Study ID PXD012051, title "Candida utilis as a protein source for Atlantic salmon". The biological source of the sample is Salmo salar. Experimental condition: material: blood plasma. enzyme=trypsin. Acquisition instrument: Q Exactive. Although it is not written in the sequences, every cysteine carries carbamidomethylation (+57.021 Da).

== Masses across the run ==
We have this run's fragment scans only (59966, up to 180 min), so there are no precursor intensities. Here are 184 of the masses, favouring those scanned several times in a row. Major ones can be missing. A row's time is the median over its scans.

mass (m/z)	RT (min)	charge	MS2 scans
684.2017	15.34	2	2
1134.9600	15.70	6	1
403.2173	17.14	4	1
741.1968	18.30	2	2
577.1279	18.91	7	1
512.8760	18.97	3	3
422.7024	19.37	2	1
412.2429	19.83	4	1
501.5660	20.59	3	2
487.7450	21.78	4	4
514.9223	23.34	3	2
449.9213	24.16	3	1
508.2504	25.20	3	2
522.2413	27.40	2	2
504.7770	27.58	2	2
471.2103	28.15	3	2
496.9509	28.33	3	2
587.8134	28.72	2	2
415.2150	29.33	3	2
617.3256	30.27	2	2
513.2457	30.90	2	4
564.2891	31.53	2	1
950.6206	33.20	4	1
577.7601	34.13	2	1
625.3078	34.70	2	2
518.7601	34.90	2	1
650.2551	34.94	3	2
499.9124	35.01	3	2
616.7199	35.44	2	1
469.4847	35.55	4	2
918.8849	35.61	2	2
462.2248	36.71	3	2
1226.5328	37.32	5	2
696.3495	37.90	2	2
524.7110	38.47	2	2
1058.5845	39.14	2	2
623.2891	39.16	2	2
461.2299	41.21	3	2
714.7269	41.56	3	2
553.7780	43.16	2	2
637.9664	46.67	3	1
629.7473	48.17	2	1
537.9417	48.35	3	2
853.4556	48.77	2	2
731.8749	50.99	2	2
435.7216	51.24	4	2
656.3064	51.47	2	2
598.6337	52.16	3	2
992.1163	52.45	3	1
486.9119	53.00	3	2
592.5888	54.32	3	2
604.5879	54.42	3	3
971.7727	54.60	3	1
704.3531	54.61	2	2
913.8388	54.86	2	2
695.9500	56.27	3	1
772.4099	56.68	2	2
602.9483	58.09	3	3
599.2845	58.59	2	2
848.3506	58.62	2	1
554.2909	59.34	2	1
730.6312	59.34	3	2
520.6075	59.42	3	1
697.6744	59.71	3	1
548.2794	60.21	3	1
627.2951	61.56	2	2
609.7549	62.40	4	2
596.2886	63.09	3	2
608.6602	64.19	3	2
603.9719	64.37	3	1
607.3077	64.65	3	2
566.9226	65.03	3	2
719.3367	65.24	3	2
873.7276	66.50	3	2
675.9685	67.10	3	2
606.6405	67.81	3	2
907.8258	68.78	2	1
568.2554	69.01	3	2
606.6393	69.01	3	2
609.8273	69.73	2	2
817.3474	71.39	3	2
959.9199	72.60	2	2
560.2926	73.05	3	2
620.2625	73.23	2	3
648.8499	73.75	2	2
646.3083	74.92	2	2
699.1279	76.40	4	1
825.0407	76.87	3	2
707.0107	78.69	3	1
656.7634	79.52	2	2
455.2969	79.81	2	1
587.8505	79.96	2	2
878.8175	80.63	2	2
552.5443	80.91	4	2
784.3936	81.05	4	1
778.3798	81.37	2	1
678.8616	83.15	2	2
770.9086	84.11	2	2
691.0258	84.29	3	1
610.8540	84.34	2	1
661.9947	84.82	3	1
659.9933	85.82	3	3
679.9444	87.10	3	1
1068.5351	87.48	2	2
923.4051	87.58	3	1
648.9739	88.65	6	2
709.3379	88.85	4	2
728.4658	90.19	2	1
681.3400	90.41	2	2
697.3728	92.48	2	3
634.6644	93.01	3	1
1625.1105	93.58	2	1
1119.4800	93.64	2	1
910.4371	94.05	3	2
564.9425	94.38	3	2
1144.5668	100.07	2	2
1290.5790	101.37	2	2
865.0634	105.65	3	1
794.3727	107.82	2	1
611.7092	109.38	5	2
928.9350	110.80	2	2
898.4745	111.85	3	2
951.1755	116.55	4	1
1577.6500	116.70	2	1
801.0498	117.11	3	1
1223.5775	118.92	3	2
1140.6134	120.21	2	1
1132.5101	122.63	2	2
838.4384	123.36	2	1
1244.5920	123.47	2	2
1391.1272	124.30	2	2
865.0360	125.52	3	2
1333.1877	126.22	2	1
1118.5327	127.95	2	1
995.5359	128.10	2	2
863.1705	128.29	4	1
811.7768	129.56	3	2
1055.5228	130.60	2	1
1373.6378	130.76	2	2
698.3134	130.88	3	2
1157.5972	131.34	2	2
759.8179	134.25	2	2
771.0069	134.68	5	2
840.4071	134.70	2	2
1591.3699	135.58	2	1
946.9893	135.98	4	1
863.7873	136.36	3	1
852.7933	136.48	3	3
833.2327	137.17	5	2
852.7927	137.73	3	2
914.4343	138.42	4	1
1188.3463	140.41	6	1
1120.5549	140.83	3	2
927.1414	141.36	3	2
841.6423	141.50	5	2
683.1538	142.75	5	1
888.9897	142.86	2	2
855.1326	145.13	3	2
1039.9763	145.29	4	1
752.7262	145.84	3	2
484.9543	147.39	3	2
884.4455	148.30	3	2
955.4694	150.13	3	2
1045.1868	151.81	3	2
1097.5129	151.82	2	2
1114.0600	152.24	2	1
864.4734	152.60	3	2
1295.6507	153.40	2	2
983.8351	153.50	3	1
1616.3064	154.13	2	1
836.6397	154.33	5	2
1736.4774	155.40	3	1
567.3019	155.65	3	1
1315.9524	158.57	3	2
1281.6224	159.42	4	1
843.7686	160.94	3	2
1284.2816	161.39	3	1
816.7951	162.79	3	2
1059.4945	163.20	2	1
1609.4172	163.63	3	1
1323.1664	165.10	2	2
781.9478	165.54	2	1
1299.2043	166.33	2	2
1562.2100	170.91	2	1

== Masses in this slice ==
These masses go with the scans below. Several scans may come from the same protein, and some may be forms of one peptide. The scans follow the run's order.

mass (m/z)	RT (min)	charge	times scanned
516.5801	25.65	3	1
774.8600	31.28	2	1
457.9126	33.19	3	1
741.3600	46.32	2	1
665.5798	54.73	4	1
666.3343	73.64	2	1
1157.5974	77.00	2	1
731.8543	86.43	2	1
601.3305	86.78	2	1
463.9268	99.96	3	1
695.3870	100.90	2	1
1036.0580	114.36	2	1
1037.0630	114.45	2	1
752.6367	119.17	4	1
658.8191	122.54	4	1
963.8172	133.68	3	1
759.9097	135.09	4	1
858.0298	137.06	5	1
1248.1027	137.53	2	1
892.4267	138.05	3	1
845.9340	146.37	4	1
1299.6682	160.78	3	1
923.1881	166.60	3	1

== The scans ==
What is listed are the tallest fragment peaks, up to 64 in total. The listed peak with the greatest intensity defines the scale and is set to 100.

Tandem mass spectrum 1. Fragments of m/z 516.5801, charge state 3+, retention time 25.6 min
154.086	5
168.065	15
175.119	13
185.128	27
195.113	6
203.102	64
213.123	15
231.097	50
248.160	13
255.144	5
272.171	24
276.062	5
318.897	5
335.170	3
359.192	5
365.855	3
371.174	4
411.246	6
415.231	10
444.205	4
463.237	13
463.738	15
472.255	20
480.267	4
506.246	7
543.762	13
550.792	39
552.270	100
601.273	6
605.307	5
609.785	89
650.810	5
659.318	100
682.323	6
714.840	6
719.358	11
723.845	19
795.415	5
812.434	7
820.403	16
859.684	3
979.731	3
Suggested sequence: TEVDCNSNSLRPR (high)
Matched peaks:
175.119  y_1
272.171  y_2
415.231  y_7++
472.255  y_8++
552.270  y_9++
609.785  y_10++
659.318  y_11++
723.845  y_12++
231.097  b_2
255.144  y_2-NH3
411.246  y_3-NH3
812.434  y_7-NH3
463.738  y_8-NH3++
543.762  y_9-NH3++
601.273  y_10-NH3++
650.810  y_11-NH3++
714.840  y_12-H2O++
203.102  a_2
276.062  int. DC

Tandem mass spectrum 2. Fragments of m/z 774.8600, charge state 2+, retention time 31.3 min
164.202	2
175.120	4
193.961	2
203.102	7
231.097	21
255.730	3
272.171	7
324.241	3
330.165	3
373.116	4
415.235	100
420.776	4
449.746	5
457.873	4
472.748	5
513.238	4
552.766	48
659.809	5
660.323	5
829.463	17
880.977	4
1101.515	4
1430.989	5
Against scan 1, this peptide measures about 0.99 Da heavier. The peaks in common include scan 1's b_2, y_1, y_2 and y_7++. Moved by the same mass, divided by the ion's charge: that scan's y_8++ to 472.748, y_9++ to 552.766, y_11++ to 659.809.
Suggested sequence: TEVDCN[Deamidated]SNSLRPR (high)
Matched peaks:
175.120  y_1
272.171  y_2
829.463  y_7
415.235  y_7++
472.748  y_8++
552.766  y_9++
659.809  y_11++
231.097  b_2
330.165  b_3
203.102  a_2

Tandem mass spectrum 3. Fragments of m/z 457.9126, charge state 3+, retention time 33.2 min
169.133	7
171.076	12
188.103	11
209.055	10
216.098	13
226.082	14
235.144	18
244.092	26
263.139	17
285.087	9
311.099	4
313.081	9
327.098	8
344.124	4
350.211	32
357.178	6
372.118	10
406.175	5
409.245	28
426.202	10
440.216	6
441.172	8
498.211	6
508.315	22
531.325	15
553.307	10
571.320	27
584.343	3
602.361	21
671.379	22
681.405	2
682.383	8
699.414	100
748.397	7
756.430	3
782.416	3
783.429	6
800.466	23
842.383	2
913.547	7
Suggested sequence: NTDQLTPAIRDK (high)
Matched peaks:
531.325  y_4
602.361  y_5
699.414  y_6
350.211  y_6++
800.466  y_7
913.547  y_8
216.098  b_2
681.405  y_6-H2O
682.383  y_6-NH3
783.429  y_7-NH3
441.172  b_4-H2O
188.103  a_2
244.092  int. DQ
357.178  int. DQL
553.307  int. PAIRD

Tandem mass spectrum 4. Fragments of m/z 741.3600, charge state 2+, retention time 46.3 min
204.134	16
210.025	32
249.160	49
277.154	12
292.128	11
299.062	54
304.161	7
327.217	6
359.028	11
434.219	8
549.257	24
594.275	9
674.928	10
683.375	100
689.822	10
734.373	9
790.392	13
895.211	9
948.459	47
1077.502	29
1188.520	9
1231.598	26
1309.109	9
Suggested sequence: LYQESALQDTEGK (high)
Matched peaks:
204.134  y_2
434.219  y_4
790.392  y_7
948.459  y_9
1077.502  y_10
277.154  b_2
594.275  y_11-H2O++
249.160  a_2
292.128  int. YQ

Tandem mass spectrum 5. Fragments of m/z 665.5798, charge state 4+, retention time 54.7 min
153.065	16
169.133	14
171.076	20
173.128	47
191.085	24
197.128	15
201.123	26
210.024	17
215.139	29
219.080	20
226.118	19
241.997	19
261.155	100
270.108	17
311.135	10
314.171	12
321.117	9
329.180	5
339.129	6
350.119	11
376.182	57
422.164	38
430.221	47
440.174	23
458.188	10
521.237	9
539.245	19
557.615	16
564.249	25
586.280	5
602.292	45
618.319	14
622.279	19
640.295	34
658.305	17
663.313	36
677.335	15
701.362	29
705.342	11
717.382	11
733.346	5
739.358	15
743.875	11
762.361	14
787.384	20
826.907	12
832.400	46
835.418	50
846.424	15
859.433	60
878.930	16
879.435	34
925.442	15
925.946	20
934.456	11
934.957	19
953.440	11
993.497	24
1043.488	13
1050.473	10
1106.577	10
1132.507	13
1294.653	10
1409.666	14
Suggested sequence: EGTSTVTVQSPSGGQHLFEVNKN[Deamidated]NK (medium); alternatively EGTSTVTVQSPSGGQHLFEVNKNN[Deamidated]K (very low)
Too few site-determining ions to place the modification firmly.
Matched peaks, taking the likeliest candidate:
261.155  y_2
376.182  y_3
618.319  y_5
717.382  y_6
846.424  y_7
993.497  y_8
1106.577  y_9
835.418  y_15++
878.930  y_16++
826.907  y_15-NH3++
934.456  y_17-NH3++
270.108  b_3-H2O
458.188  b_5-H2O
658.305  b_7-H2O
329.180  int. TVQ
564.249  int. PSGGQH
879.435  y_16++ isotope
934.957  y_17-NH3++ isotope

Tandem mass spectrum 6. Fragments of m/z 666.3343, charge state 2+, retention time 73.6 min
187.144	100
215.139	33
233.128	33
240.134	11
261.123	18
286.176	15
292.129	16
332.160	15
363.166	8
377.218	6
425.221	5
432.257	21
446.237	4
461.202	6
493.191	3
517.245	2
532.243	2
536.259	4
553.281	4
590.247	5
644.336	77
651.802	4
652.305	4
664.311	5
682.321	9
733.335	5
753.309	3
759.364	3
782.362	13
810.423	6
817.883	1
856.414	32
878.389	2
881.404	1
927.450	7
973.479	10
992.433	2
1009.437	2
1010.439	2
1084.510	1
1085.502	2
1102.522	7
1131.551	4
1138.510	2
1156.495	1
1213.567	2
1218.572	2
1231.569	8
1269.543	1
Suggested sequence: LSGFAPDPDSLGR (high)
Matched peaks:
432.257  y_4
644.336  y_6
759.364  y_7
856.414  y_8
927.450  y_9
1131.551  y_11
1218.572  y_12
240.134  b_3-H2O
292.129  int. SGF
363.166  int. SGFA

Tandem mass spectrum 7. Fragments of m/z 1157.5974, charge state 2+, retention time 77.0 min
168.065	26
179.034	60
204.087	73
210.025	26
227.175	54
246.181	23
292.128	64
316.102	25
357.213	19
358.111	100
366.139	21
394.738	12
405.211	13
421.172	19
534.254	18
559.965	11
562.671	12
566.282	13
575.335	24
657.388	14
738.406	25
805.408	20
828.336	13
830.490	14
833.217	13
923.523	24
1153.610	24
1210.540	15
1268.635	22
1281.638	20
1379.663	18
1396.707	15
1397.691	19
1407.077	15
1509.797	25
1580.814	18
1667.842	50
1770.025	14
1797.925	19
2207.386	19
Suggested sequence: LLYQESALQDTEGKYTVEVK (high)
Matched peaks:
246.181  y_2
575.335  y_5
738.406  y_6
923.523  y_8
1153.610  y_10
1268.635  y_11
1396.707  y_12
1580.814  y_14
1667.842  y_15
227.175  b_2
805.408  b_7
357.213  y_3-H2O
1379.663  y_12-NH3
405.211  int. LYQ
421.172  int. YQE
534.254  int. LYQE

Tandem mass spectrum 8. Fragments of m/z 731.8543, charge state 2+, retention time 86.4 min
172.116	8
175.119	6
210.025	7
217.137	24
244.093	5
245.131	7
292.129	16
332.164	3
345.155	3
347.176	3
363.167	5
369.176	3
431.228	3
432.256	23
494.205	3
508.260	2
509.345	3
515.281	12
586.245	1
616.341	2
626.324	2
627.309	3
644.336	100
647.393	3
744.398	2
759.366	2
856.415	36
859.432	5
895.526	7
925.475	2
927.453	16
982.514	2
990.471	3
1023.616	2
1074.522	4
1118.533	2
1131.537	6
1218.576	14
Relative to scan 6, the neutral mass is about 131.04 Da heavier. The peaks in common include that scan's y_4, y_6, y_7, y_8, y_9, y_11 and y_12.
Suggested sequence: MLSGFAPDPDSLGR (high)
Matched peaks:
175.119  y_1
432.256  y_4
644.336  y_6
759.366  y_7
856.415  y_8
927.453  y_9
1074.522  y_10
1131.537  y_11
1218.576  y_12
245.131  b_2
332.164  b_3
626.324  y_6-H2O
627.309  y_6-NH3
217.137  a_2
292.129  int. SGF
363.167  int. SGFA

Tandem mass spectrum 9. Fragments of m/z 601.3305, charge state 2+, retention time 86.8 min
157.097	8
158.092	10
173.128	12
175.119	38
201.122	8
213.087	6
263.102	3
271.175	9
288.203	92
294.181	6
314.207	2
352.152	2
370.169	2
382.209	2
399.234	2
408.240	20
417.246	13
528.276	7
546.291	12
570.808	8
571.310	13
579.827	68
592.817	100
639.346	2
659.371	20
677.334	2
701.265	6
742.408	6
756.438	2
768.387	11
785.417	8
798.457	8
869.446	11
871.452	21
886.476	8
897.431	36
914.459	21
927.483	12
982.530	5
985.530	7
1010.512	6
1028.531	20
Suggested sequence: LEREKEEIR (high)
Matched peaks:
175.119  y_1
288.203  y_2
417.246  y_3
546.291  y_4
399.234  b_3
528.276  b_4
785.417  b_6
914.459  b_7
158.092  y_1-NH3
271.175  y_2-NH3
382.209  b_3-NH3
639.346  b_5-NH3
768.387  b_6-NH3
897.431  b_7-NH3
1010.512  b_8-NH3
592.817  parent-NH3++

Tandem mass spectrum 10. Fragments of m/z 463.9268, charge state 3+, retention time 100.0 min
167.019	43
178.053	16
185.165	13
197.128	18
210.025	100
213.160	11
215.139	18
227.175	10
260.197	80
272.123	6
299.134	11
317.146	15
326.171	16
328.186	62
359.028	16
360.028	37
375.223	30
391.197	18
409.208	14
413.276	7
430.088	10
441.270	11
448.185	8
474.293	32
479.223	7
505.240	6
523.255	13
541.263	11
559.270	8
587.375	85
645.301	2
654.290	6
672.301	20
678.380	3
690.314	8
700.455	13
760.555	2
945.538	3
Suggested sequence: ELTTNMIIVDLK (low); alternatively ELTTNMILVDLK (low)
These differ only by I and L, which have the same mass.
Matched peaks, taking the likeliest candidate:
260.197  y_2
375.223  y_3
474.293  y_4
587.375  y_5
700.455  y_6
945.538  y_8
559.270  b_5
690.314  b_6
326.171  b_3-H2O
541.263  b_5-H2O
672.301  b_6-H2O
215.139  a_2
185.165  int. IV-CO
213.160  int. IV
227.175  int. II
299.134  int. TTN-H2O
317.146  int. TTN
328.186  int. IVD
441.270  int. IIVD
448.185  int. TTNM

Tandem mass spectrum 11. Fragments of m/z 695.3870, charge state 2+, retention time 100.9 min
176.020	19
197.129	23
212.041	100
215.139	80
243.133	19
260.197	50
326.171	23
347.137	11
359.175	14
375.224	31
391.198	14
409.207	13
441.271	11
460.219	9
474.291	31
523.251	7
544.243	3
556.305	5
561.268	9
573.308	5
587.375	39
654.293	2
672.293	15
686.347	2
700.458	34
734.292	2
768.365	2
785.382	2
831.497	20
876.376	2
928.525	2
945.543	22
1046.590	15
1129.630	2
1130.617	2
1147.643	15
Suggested sequence: ELTTNMIIVDLK (low); alternatively ELTTNMILVDLK (low)
These differ only by I and L, which have the same mass.
Matched peaks, taking the likeliest candidate:
260.197  y_2
375.224  y_3
474.291  y_4
587.375  y_5
700.458  y_6
831.497  y_7
945.543  y_8
1046.590  y_9
1147.643  y_10
243.133  b_2
928.525  y_8-NH3
1129.630  y_10-H2O
1130.617  y_10-NH3
326.171  b_3-H2O
785.382  b_7-H2O
215.139  a_2
347.137  int. TNM
359.175  int. NMI
441.271  int. IIVD
460.219  int. TNMI

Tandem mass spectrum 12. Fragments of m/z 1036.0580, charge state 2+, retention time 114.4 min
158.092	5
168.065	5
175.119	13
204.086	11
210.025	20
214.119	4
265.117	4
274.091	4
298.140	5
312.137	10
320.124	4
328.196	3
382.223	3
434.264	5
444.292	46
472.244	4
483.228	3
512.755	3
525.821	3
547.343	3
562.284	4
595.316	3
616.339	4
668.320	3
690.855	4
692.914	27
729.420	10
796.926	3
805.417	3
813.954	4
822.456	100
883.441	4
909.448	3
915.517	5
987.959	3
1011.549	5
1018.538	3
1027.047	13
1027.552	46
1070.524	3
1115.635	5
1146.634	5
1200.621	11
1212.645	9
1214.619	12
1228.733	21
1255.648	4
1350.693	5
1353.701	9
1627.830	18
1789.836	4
Suggested sequence: NVVDGSDRISLSVLGDVLGR (high)
Matched peaks:
175.119  y_1
444.292  y_4
616.339  y_6
729.420  y_7
915.517  y_9
1115.635  y_11
1228.733  y_12
692.914  y_13++
822.456  y_16++
214.119  b_2
1627.830  b_16
158.092  y_1-NH3
328.196  y_3-NH3
813.954  y_16-NH3++
805.417  b_16-H2O++
1027.047  parent-H2O++
1027.552  parent-NH3++

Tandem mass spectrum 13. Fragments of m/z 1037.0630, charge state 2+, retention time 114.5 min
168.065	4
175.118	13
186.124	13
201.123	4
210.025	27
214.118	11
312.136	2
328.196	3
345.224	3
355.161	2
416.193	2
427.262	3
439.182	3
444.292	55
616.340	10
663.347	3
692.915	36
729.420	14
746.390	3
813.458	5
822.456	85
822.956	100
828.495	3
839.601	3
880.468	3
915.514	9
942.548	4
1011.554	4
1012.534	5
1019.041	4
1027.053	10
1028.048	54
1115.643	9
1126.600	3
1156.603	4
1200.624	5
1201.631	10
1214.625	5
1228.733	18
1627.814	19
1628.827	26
Suggested sequence: NVVDGSDRISLSVLGDVLGR isolated at M+2 (high)
Matched peaks:
175.118  y_1
345.224  y_3
444.292  y_4
616.340  y_6
729.420  y_7
828.495  y_8
915.514  y_9
1115.643  y_11
1228.733  y_12
692.915  y_13++
822.456  y_16++
214.118  b_2
1156.603  b_11
1627.814  b_16
328.196  y_3-NH3
427.262  y_4-NH3
813.458  y_16-H2O++
663.347  b_13-NH3++
186.124  a_2
1027.053  parent-H2O++
201.123  int. IS
822.956  y_16++ isotope
1628.827  b_16 isotope

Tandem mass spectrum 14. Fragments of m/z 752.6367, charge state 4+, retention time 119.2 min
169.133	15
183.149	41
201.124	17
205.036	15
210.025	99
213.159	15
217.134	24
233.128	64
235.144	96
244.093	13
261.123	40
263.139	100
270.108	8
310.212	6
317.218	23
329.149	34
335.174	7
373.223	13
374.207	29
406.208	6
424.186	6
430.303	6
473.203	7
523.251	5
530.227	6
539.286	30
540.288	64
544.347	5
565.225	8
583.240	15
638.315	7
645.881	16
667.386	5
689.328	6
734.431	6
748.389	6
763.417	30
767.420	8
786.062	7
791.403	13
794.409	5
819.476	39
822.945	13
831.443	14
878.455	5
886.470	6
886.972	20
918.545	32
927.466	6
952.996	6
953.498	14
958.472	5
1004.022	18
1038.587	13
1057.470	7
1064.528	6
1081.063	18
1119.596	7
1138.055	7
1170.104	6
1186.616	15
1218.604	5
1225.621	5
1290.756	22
Suggested sequence: YVIPYPDGPTDQQNEPFKVFQNLGLK (fairly high)
Matched peaks:
317.218  y_3
430.303  y_4
544.347  y_5
819.476  y_7
918.545  y_8
1290.756  y_11
645.881  y_11++
767.420  y_13++
831.443  y_14++
952.996  y_16++
1138.055  y_20++
1186.616  y_21++
791.403  y_21+++
263.139  b_2
822.945  y_14-NH3++
886.470  y_15-H2O++
886.972  y_15-NH3++
235.144  a_2
748.389  parent-NH3++++
270.108  int. PDG
310.212  int. VIP
373.223  int. PFK
374.207  int. IPY
473.203  int. PYPD
530.227  int. PYPDG

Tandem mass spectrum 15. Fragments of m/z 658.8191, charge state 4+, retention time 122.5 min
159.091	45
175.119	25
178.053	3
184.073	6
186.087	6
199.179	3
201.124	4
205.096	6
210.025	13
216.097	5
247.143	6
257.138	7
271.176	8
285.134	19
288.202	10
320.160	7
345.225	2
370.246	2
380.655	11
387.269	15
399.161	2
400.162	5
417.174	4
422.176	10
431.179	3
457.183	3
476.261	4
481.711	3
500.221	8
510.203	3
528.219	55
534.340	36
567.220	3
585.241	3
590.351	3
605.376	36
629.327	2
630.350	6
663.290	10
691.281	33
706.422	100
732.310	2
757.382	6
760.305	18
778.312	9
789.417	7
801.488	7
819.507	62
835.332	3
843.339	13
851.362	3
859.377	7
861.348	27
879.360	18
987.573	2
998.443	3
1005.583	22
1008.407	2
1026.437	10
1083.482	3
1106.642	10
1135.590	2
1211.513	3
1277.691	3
Suggested sequence: HFDGAYSTFGQGSGNTWLTAFVLR (high)
Matched peaks:
175.119  y_1
288.202  y_2
387.269  y_3
534.340  y_4
605.376  y_5
706.422  y_6
819.507  y_7
1005.583  y_8
1106.642  y_9
1277.691  y_11
285.134  b_2
400.162  b_3
457.183  b_4
528.219  b_5
691.281  b_6
778.312  b_7
879.360  b_8
1026.437  b_9
1211.513  b_11
271.176  y_2-NH3
370.246  y_3-NH3
801.488  y_7-H2O
987.573  y_8-H2O
630.350  y_11-H2O++
510.203  b_5-H2O
760.305  b_7-H2O
380.655  b_7-H2O++
861.348  b_8-H2O
431.179  b_8-H2O++
1008.407  b_9-H2O
257.138  a_2
500.221  a_5
663.290  a_6
851.362  a_8
186.087  int. GQ
205.096  int. FG
216.097  int. NT
247.143  int. FV
320.160  int. TAF
159.091  immonium W

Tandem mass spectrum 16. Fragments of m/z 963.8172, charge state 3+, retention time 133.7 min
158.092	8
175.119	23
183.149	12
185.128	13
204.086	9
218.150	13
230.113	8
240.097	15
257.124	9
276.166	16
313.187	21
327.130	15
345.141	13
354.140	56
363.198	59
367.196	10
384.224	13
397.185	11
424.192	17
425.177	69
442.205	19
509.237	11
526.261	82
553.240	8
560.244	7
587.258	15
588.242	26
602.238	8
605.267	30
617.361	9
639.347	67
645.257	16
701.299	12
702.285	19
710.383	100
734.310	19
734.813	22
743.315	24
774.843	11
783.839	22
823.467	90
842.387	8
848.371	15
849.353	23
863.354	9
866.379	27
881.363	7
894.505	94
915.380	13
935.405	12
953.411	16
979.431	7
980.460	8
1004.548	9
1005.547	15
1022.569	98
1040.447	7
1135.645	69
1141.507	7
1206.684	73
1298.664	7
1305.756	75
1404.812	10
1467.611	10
Suggested sequence: QQNAYGGFSSTQDTVVALQALALYSTR (high)
Matched peaks:
175.119  y_1
276.166  y_2
363.198  y_3
526.261  y_4
639.347  y_5
710.383  y_6
823.467  y_7
894.505  y_8
1022.569  y_9
1135.645  y_10
1206.684  y_11
1305.756  y_12
1404.812  y_13
257.124  b_2
442.205  b_4
605.267  b_5
866.379  b_8
953.411  b_9
1040.447  b_10
158.092  y_1-NH3
509.237  y_4-NH3
1004.548  y_9-H2O
240.097  b_2-NH3
354.140  b_3-NH3
424.192  b_4-H2O
425.177  b_4-NH3
587.258  b_5-H2O
588.242  b_5-NH3
645.257  b_6-NH3
701.299  b_7-H2O
702.285  b_7-NH3
848.371  b_8-H2O
849.353  b_8-NH3
935.405  b_9-H2O
1467.611  b_14-H2O
185.128  int. AL
230.113  int. TQ
313.187  int. ALQ
327.130  int. TQD-H2O
345.141  int. TQD
384.224  int. ALQA

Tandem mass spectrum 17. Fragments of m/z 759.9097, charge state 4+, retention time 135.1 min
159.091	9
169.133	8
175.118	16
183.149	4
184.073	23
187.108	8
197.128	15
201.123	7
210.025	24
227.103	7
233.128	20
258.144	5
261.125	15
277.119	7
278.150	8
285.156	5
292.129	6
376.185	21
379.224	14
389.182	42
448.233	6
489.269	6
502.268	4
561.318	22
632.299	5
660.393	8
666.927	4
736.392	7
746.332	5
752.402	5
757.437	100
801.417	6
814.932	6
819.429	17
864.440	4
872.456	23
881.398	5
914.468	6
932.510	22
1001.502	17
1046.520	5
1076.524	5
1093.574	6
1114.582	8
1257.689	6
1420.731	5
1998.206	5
Suggested sequence: IFDLLPVKETTYIPYQLEDPVLCLR isolated at M+1 (fairly high)
Matched peaks:
175.118  y_1
448.233  y_3
561.318  y_4
660.393  y_5
757.437  y_6
379.224  y_6++
872.456  y_7
1001.502  y_8
1114.582  y_9
376.185  b_3
489.269  b_4
1257.689  b_11
1046.520  y_17-H2O++
169.133  int. PV-CO
197.128  int. PV
233.128  int. PY-CO
258.144  int. KE
261.125  int. PY
292.129  int. YQ
389.182  int. PYQ
502.268  int. IPYQ
746.332  int. PYQLED

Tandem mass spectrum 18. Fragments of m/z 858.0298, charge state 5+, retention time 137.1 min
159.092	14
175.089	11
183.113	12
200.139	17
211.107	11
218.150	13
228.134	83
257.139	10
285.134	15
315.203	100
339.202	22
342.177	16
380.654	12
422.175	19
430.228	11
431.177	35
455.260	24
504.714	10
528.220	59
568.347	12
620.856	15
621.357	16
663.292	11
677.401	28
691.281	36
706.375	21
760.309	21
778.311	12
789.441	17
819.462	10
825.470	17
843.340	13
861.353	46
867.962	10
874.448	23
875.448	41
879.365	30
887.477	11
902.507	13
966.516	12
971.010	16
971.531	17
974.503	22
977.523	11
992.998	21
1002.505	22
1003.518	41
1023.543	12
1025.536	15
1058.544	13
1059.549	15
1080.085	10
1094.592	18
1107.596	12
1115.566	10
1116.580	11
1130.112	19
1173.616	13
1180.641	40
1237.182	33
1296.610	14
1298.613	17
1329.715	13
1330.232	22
Suggested sequence: HFDGAYSTFGQGSGNTWLTAFVLRSFGKAQ[Deamidated]SFIYIDPAK (very low)
Matched peaks:
218.150  y_2
315.203  y_3
430.228  y_4
706.375  y_6
819.462  y_7
966.516  y_8
971.531  y_17++
1094.592  y_19++
1130.112  y_20++
1180.641  y_21++
1237.182  y_22++
1330.232  y_23++
285.134  b_2
528.220  b_5
691.281  b_6
778.311  b_7
879.365  b_8
200.139  y_2-H2O
760.309  b_7-H2O
380.654  b_7-H2O++
861.353  b_8-H2O
431.177  b_8-H2O++
504.714  b_9-H2O++
1298.613  b_24-H2O++
257.139  a_2
663.292  a_6
159.092  immonium W

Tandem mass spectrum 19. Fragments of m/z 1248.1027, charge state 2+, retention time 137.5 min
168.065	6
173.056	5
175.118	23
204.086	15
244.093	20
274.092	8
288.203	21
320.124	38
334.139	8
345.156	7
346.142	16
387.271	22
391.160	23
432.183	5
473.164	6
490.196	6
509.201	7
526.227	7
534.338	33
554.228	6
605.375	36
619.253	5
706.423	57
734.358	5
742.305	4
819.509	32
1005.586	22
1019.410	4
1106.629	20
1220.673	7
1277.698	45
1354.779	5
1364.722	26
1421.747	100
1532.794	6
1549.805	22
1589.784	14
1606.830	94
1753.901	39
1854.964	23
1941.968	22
Compared with scan 15, the neutral mass is about 137.06 Da lighter. The peaks in common include that scan's y_3, y_4, y_5, y_6, y_7, y_8, y_9 and y_11. Shifted by that mass: that scan's b_4 to 320.124 (b_3 here), b_5 to 391.160 (b_4 here), b_6 to 554.228 (b_5 here), b_8 to 742.305 (b_7 here).
Suggested sequence: FDGAYSTFGQGSGNTWLTAFVLR (high)
Matched peaks:
175.118  y_1
288.203  y_2
387.271  y_3
534.338  y_4
605.375  y_5
706.423  y_6
819.509  y_7
1005.586  y_8
1106.629  y_9
1220.673  y_10
1277.698  y_11
1364.722  y_12
1421.747  y_13
1549.805  y_14
1606.830  y_15
1753.901  y_16
1854.964  y_17
1941.968  y_18
320.124  b_3
391.160  b_4
554.228  b_5
742.305  b_7
1532.794  y_14-NH3
1589.784  y_15-NH3
526.227  a_5
173.056  int. DG
244.093  int. DGA

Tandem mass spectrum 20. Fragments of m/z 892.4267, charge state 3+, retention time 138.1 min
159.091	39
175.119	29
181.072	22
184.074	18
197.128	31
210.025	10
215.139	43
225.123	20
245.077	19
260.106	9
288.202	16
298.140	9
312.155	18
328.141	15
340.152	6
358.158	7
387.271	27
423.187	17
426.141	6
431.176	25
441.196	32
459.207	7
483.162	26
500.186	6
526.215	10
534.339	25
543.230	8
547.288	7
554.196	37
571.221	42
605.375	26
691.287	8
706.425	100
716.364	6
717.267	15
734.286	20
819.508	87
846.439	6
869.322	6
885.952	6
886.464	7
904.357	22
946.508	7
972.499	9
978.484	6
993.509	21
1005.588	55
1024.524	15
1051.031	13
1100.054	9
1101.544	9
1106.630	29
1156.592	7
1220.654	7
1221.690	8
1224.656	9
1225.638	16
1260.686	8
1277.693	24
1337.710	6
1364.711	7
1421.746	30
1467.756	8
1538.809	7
Relative to scan 15, this peptide measures about 43.01 Da heavier. Shared peaks include that scan's y_3, y_4, y_5, y_6, y_7, y_8, y_9 and y_11. Moved by the same mass: scan 15's b_2 to 328.141, b_4 to 500.186, b_5 to 571.221, b_6 to 734.286.
Suggested sequence: [Carbamyl]-HFDGAYSTFGQGSGNTWLTAFVLR (fairly high)
Matched peaks:
175.119  y_1
288.202  y_2
387.271  y_3
534.339  y_4
605.375  y_5
706.425  y_6
819.508  y_7
1005.588  y_8
1106.630  y_9
1277.693  y_11
1364.711  y_12
1421.746  y_13
181.072  b_1
328.141  b_2
500.186  b_4
571.221  b_5
734.286  b_6
1260.686  y_11-NH3
904.357  b_8-H2O
526.215  b_9-H2O++
543.230  a_5
197.128  int. LT-H2O
215.139  int. LT
423.187  int. AYST
159.091  immonium W

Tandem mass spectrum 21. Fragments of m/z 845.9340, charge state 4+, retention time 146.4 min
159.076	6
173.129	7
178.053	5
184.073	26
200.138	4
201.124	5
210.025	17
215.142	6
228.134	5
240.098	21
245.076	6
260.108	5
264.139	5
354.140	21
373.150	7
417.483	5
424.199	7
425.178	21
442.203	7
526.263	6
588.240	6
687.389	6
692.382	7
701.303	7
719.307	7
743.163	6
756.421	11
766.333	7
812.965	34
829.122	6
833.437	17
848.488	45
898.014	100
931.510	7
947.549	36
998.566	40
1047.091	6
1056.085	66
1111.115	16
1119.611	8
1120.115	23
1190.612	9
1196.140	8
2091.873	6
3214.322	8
Suggested sequence: QQNAYGGFSSTQDTVVALQALALYSTRVFSR isolated at M+2 (fairly high)
Matched peaks:
692.382  y_12++
756.421  y_13++
812.965  y_14++
848.488  y_15++
898.014  y_16++
947.549  y_17++
1119.611  y_20++
442.203  b_4
719.307  b_7
1047.091  y_19-NH3++
1111.115  y_20-NH3++
240.098  b_2-NH3
354.140  b_3-NH3
424.199  b_4-H2O
425.178  b_4-NH3
588.240  b_5-NH3
701.303  b_7-H2O
173.129  int. TV-CO
201.124  int. TV
1120.115  y_20++ isotope

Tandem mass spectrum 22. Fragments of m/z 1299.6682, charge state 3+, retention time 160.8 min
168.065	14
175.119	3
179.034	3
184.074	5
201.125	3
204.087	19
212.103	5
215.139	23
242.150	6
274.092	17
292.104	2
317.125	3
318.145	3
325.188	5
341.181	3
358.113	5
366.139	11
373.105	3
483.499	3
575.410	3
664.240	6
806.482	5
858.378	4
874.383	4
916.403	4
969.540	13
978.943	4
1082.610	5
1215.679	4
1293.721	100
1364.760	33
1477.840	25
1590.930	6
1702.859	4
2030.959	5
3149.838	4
Suggested sequence: ALKNLDGLLQMPYGCGEQNMALLAPNIYILEYLR isolated at M+2 (very low); alternatively ALKNLDGLLQMPYGCGEQN[Deamidated]MALLAPNIYILEYLR isolated at M+1 (very low); alternatively ALKN[Deamidated]LDGLLQMPYGCGEQNMALLAPNIYILEYLR isolated at M+1 (very low)
The extra dalton could be deamidation or an isotope peak.
Matched peaks, taking the likeliest candidate:
175.119  y_1
806.482  y_6
969.540  y_7
1293.721  y_10
1364.760  y_11
1477.840  y_12
1590.930  y_13
212.103  int. PN
242.150  int. LQ
318.145  int. PYG
325.188  int. PNI
664.240  int. PYGCGE

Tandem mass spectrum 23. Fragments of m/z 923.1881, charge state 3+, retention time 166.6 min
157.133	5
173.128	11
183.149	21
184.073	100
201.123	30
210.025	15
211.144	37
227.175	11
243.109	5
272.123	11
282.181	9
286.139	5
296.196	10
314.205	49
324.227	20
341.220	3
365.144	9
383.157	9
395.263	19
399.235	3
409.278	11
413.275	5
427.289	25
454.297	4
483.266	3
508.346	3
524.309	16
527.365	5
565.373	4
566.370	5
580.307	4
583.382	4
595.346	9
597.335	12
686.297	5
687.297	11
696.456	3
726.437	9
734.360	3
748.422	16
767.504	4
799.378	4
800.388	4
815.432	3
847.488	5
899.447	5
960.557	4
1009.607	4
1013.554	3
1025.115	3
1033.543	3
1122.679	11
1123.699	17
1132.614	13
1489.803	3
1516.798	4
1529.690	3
Suggested sequence: not identified

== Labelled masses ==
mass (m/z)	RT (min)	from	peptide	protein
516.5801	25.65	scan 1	TEVDCNSNSLRPR	Alpha-2-macroglobulin isoform X2 (A0ABM3FAW6)
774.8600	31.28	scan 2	TEVDCN[Deamidated]SNSLRPR	Alpha-2-macroglobulin isoform X2 (A0ABM3FAW6)
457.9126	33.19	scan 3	NTDQLTPAIRDK	Alpha-2-macroglobulin isoform X2 (A0ABM3FAW6)
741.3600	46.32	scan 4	LYQESALQDTEGK	Alpha-2-macroglobulin isoform X2 (A0ABM3FAW6)
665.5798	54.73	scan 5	EGTSTVTVQSPSGGQHLFEVNKN[Deamidated]NK (site uncertain)	Alpha-2-macroglobulin isoform X2 (A0ABM3FAW6)
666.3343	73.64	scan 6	LSGFAPDPDSLGR	Alpha-2-macroglobulin isoform X2 (A0ABM3FAW6)
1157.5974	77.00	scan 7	LLYQESALQDTEGKYTVEVK	Alpha-2-macroglobulin isoform X2 (A0ABM3FAW6)
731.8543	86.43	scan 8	MLSGFAPDPDSLGR	Alpha-2-macroglobulin isoform X2 (A0ABM3FAW6)
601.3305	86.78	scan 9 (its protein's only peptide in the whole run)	LEREKEEIR	afap1l2 (rests on one peptide)
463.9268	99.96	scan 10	ELTTNMIIVDLK (I or L uncertain)	Alpha-2-macroglobulin isoform X2 (A0ABM3FAW6)
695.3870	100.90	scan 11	ELTTNMIIVDLK (I or L uncertain)	Alpha-2-macroglobulin isoform X2 (A0ABM3FAW6)
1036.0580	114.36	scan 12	NVVDGSDRISLSVLGDVLGR	Alpha-2-macroglobulin isoform X2 (A0ABM3FAW6)
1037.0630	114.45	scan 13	NVVDGSDRISLSVLGDVLGR isolated at M+2	Alpha-2-macroglobulin isoform X2 (A0ABM3FAW6)
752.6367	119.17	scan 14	YVIPYPDGPTDQQNEPFKVFQNLGLK	Alpha-2-macroglobulin isoform X2 (A0ABM3FAW6)
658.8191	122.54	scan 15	HFDGAYSTFGQGSGNTWLTAFVLR	Alpha-2-macroglobulin isoform X2 (A0ABM3FAW6)
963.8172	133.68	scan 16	QQNAYGGFSSTQDTVVALQALALYSTR	Alpha-2-macroglobulin isoform X2 (A0ABM3FAW6)
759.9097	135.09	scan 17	IFDLLPVKETTYIPYQLEDPVLCLR isolated at M+1	Alpha-2-macroglobulin isoform X2 (A0ABM3FAW6)
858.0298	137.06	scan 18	HFDGAYSTFGQGSGNTWLTAFVLRSFGKAQ[Deamidated]SFIYIDPAK (only a guess)	Alpha-2-macroglobulin isoform X2 (A0ABM3FAW6), if the peptide is right
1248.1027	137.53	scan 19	FDGAYSTFGQGSGNTWLTAFVLR	Alpha-2-macroglobulin isoform X2 (A0ABM3FAW6)
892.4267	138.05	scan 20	[Carbamyl]-HFDGAYSTFGQGSGNTWLTAFVLR	Alpha-2-macroglobulin isoform X2 (A0ABM3FAW6)
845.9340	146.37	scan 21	QQNAYGGFSSTQDTVVALQALALYSTRVFSR isolated at M+2	Alpha-2-macroglobulin isoform X2 (A0ABM3FAW6)
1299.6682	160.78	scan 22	ALKNLDGLLQMPYGCGEQNMALLAPNIYILEYLR isolated at M+2 (only a guess)	Alpha-2-macroglobulin isoform X2 (A0ABM3FAW6), if the peptide is right
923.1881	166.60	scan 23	unassigned	-

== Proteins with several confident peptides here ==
- Scans 1, 2, 3, 4, 5, 6, 7, 8, 10, 11, 12, 13, 14, 15, 16, 17, 19, 20 and 21: 15 peptides of Alpha-2-macroglobulin isoform X2 (LOC106612536, A0ABM3FAW6). These scans cover residues 634-658, 664-689, 955-974, 1009-1020, 1037-1060, 1237-1312, 1342-1354 and 1367-1392 of its 1463 residues. Scans 18 and 22 may belong here too.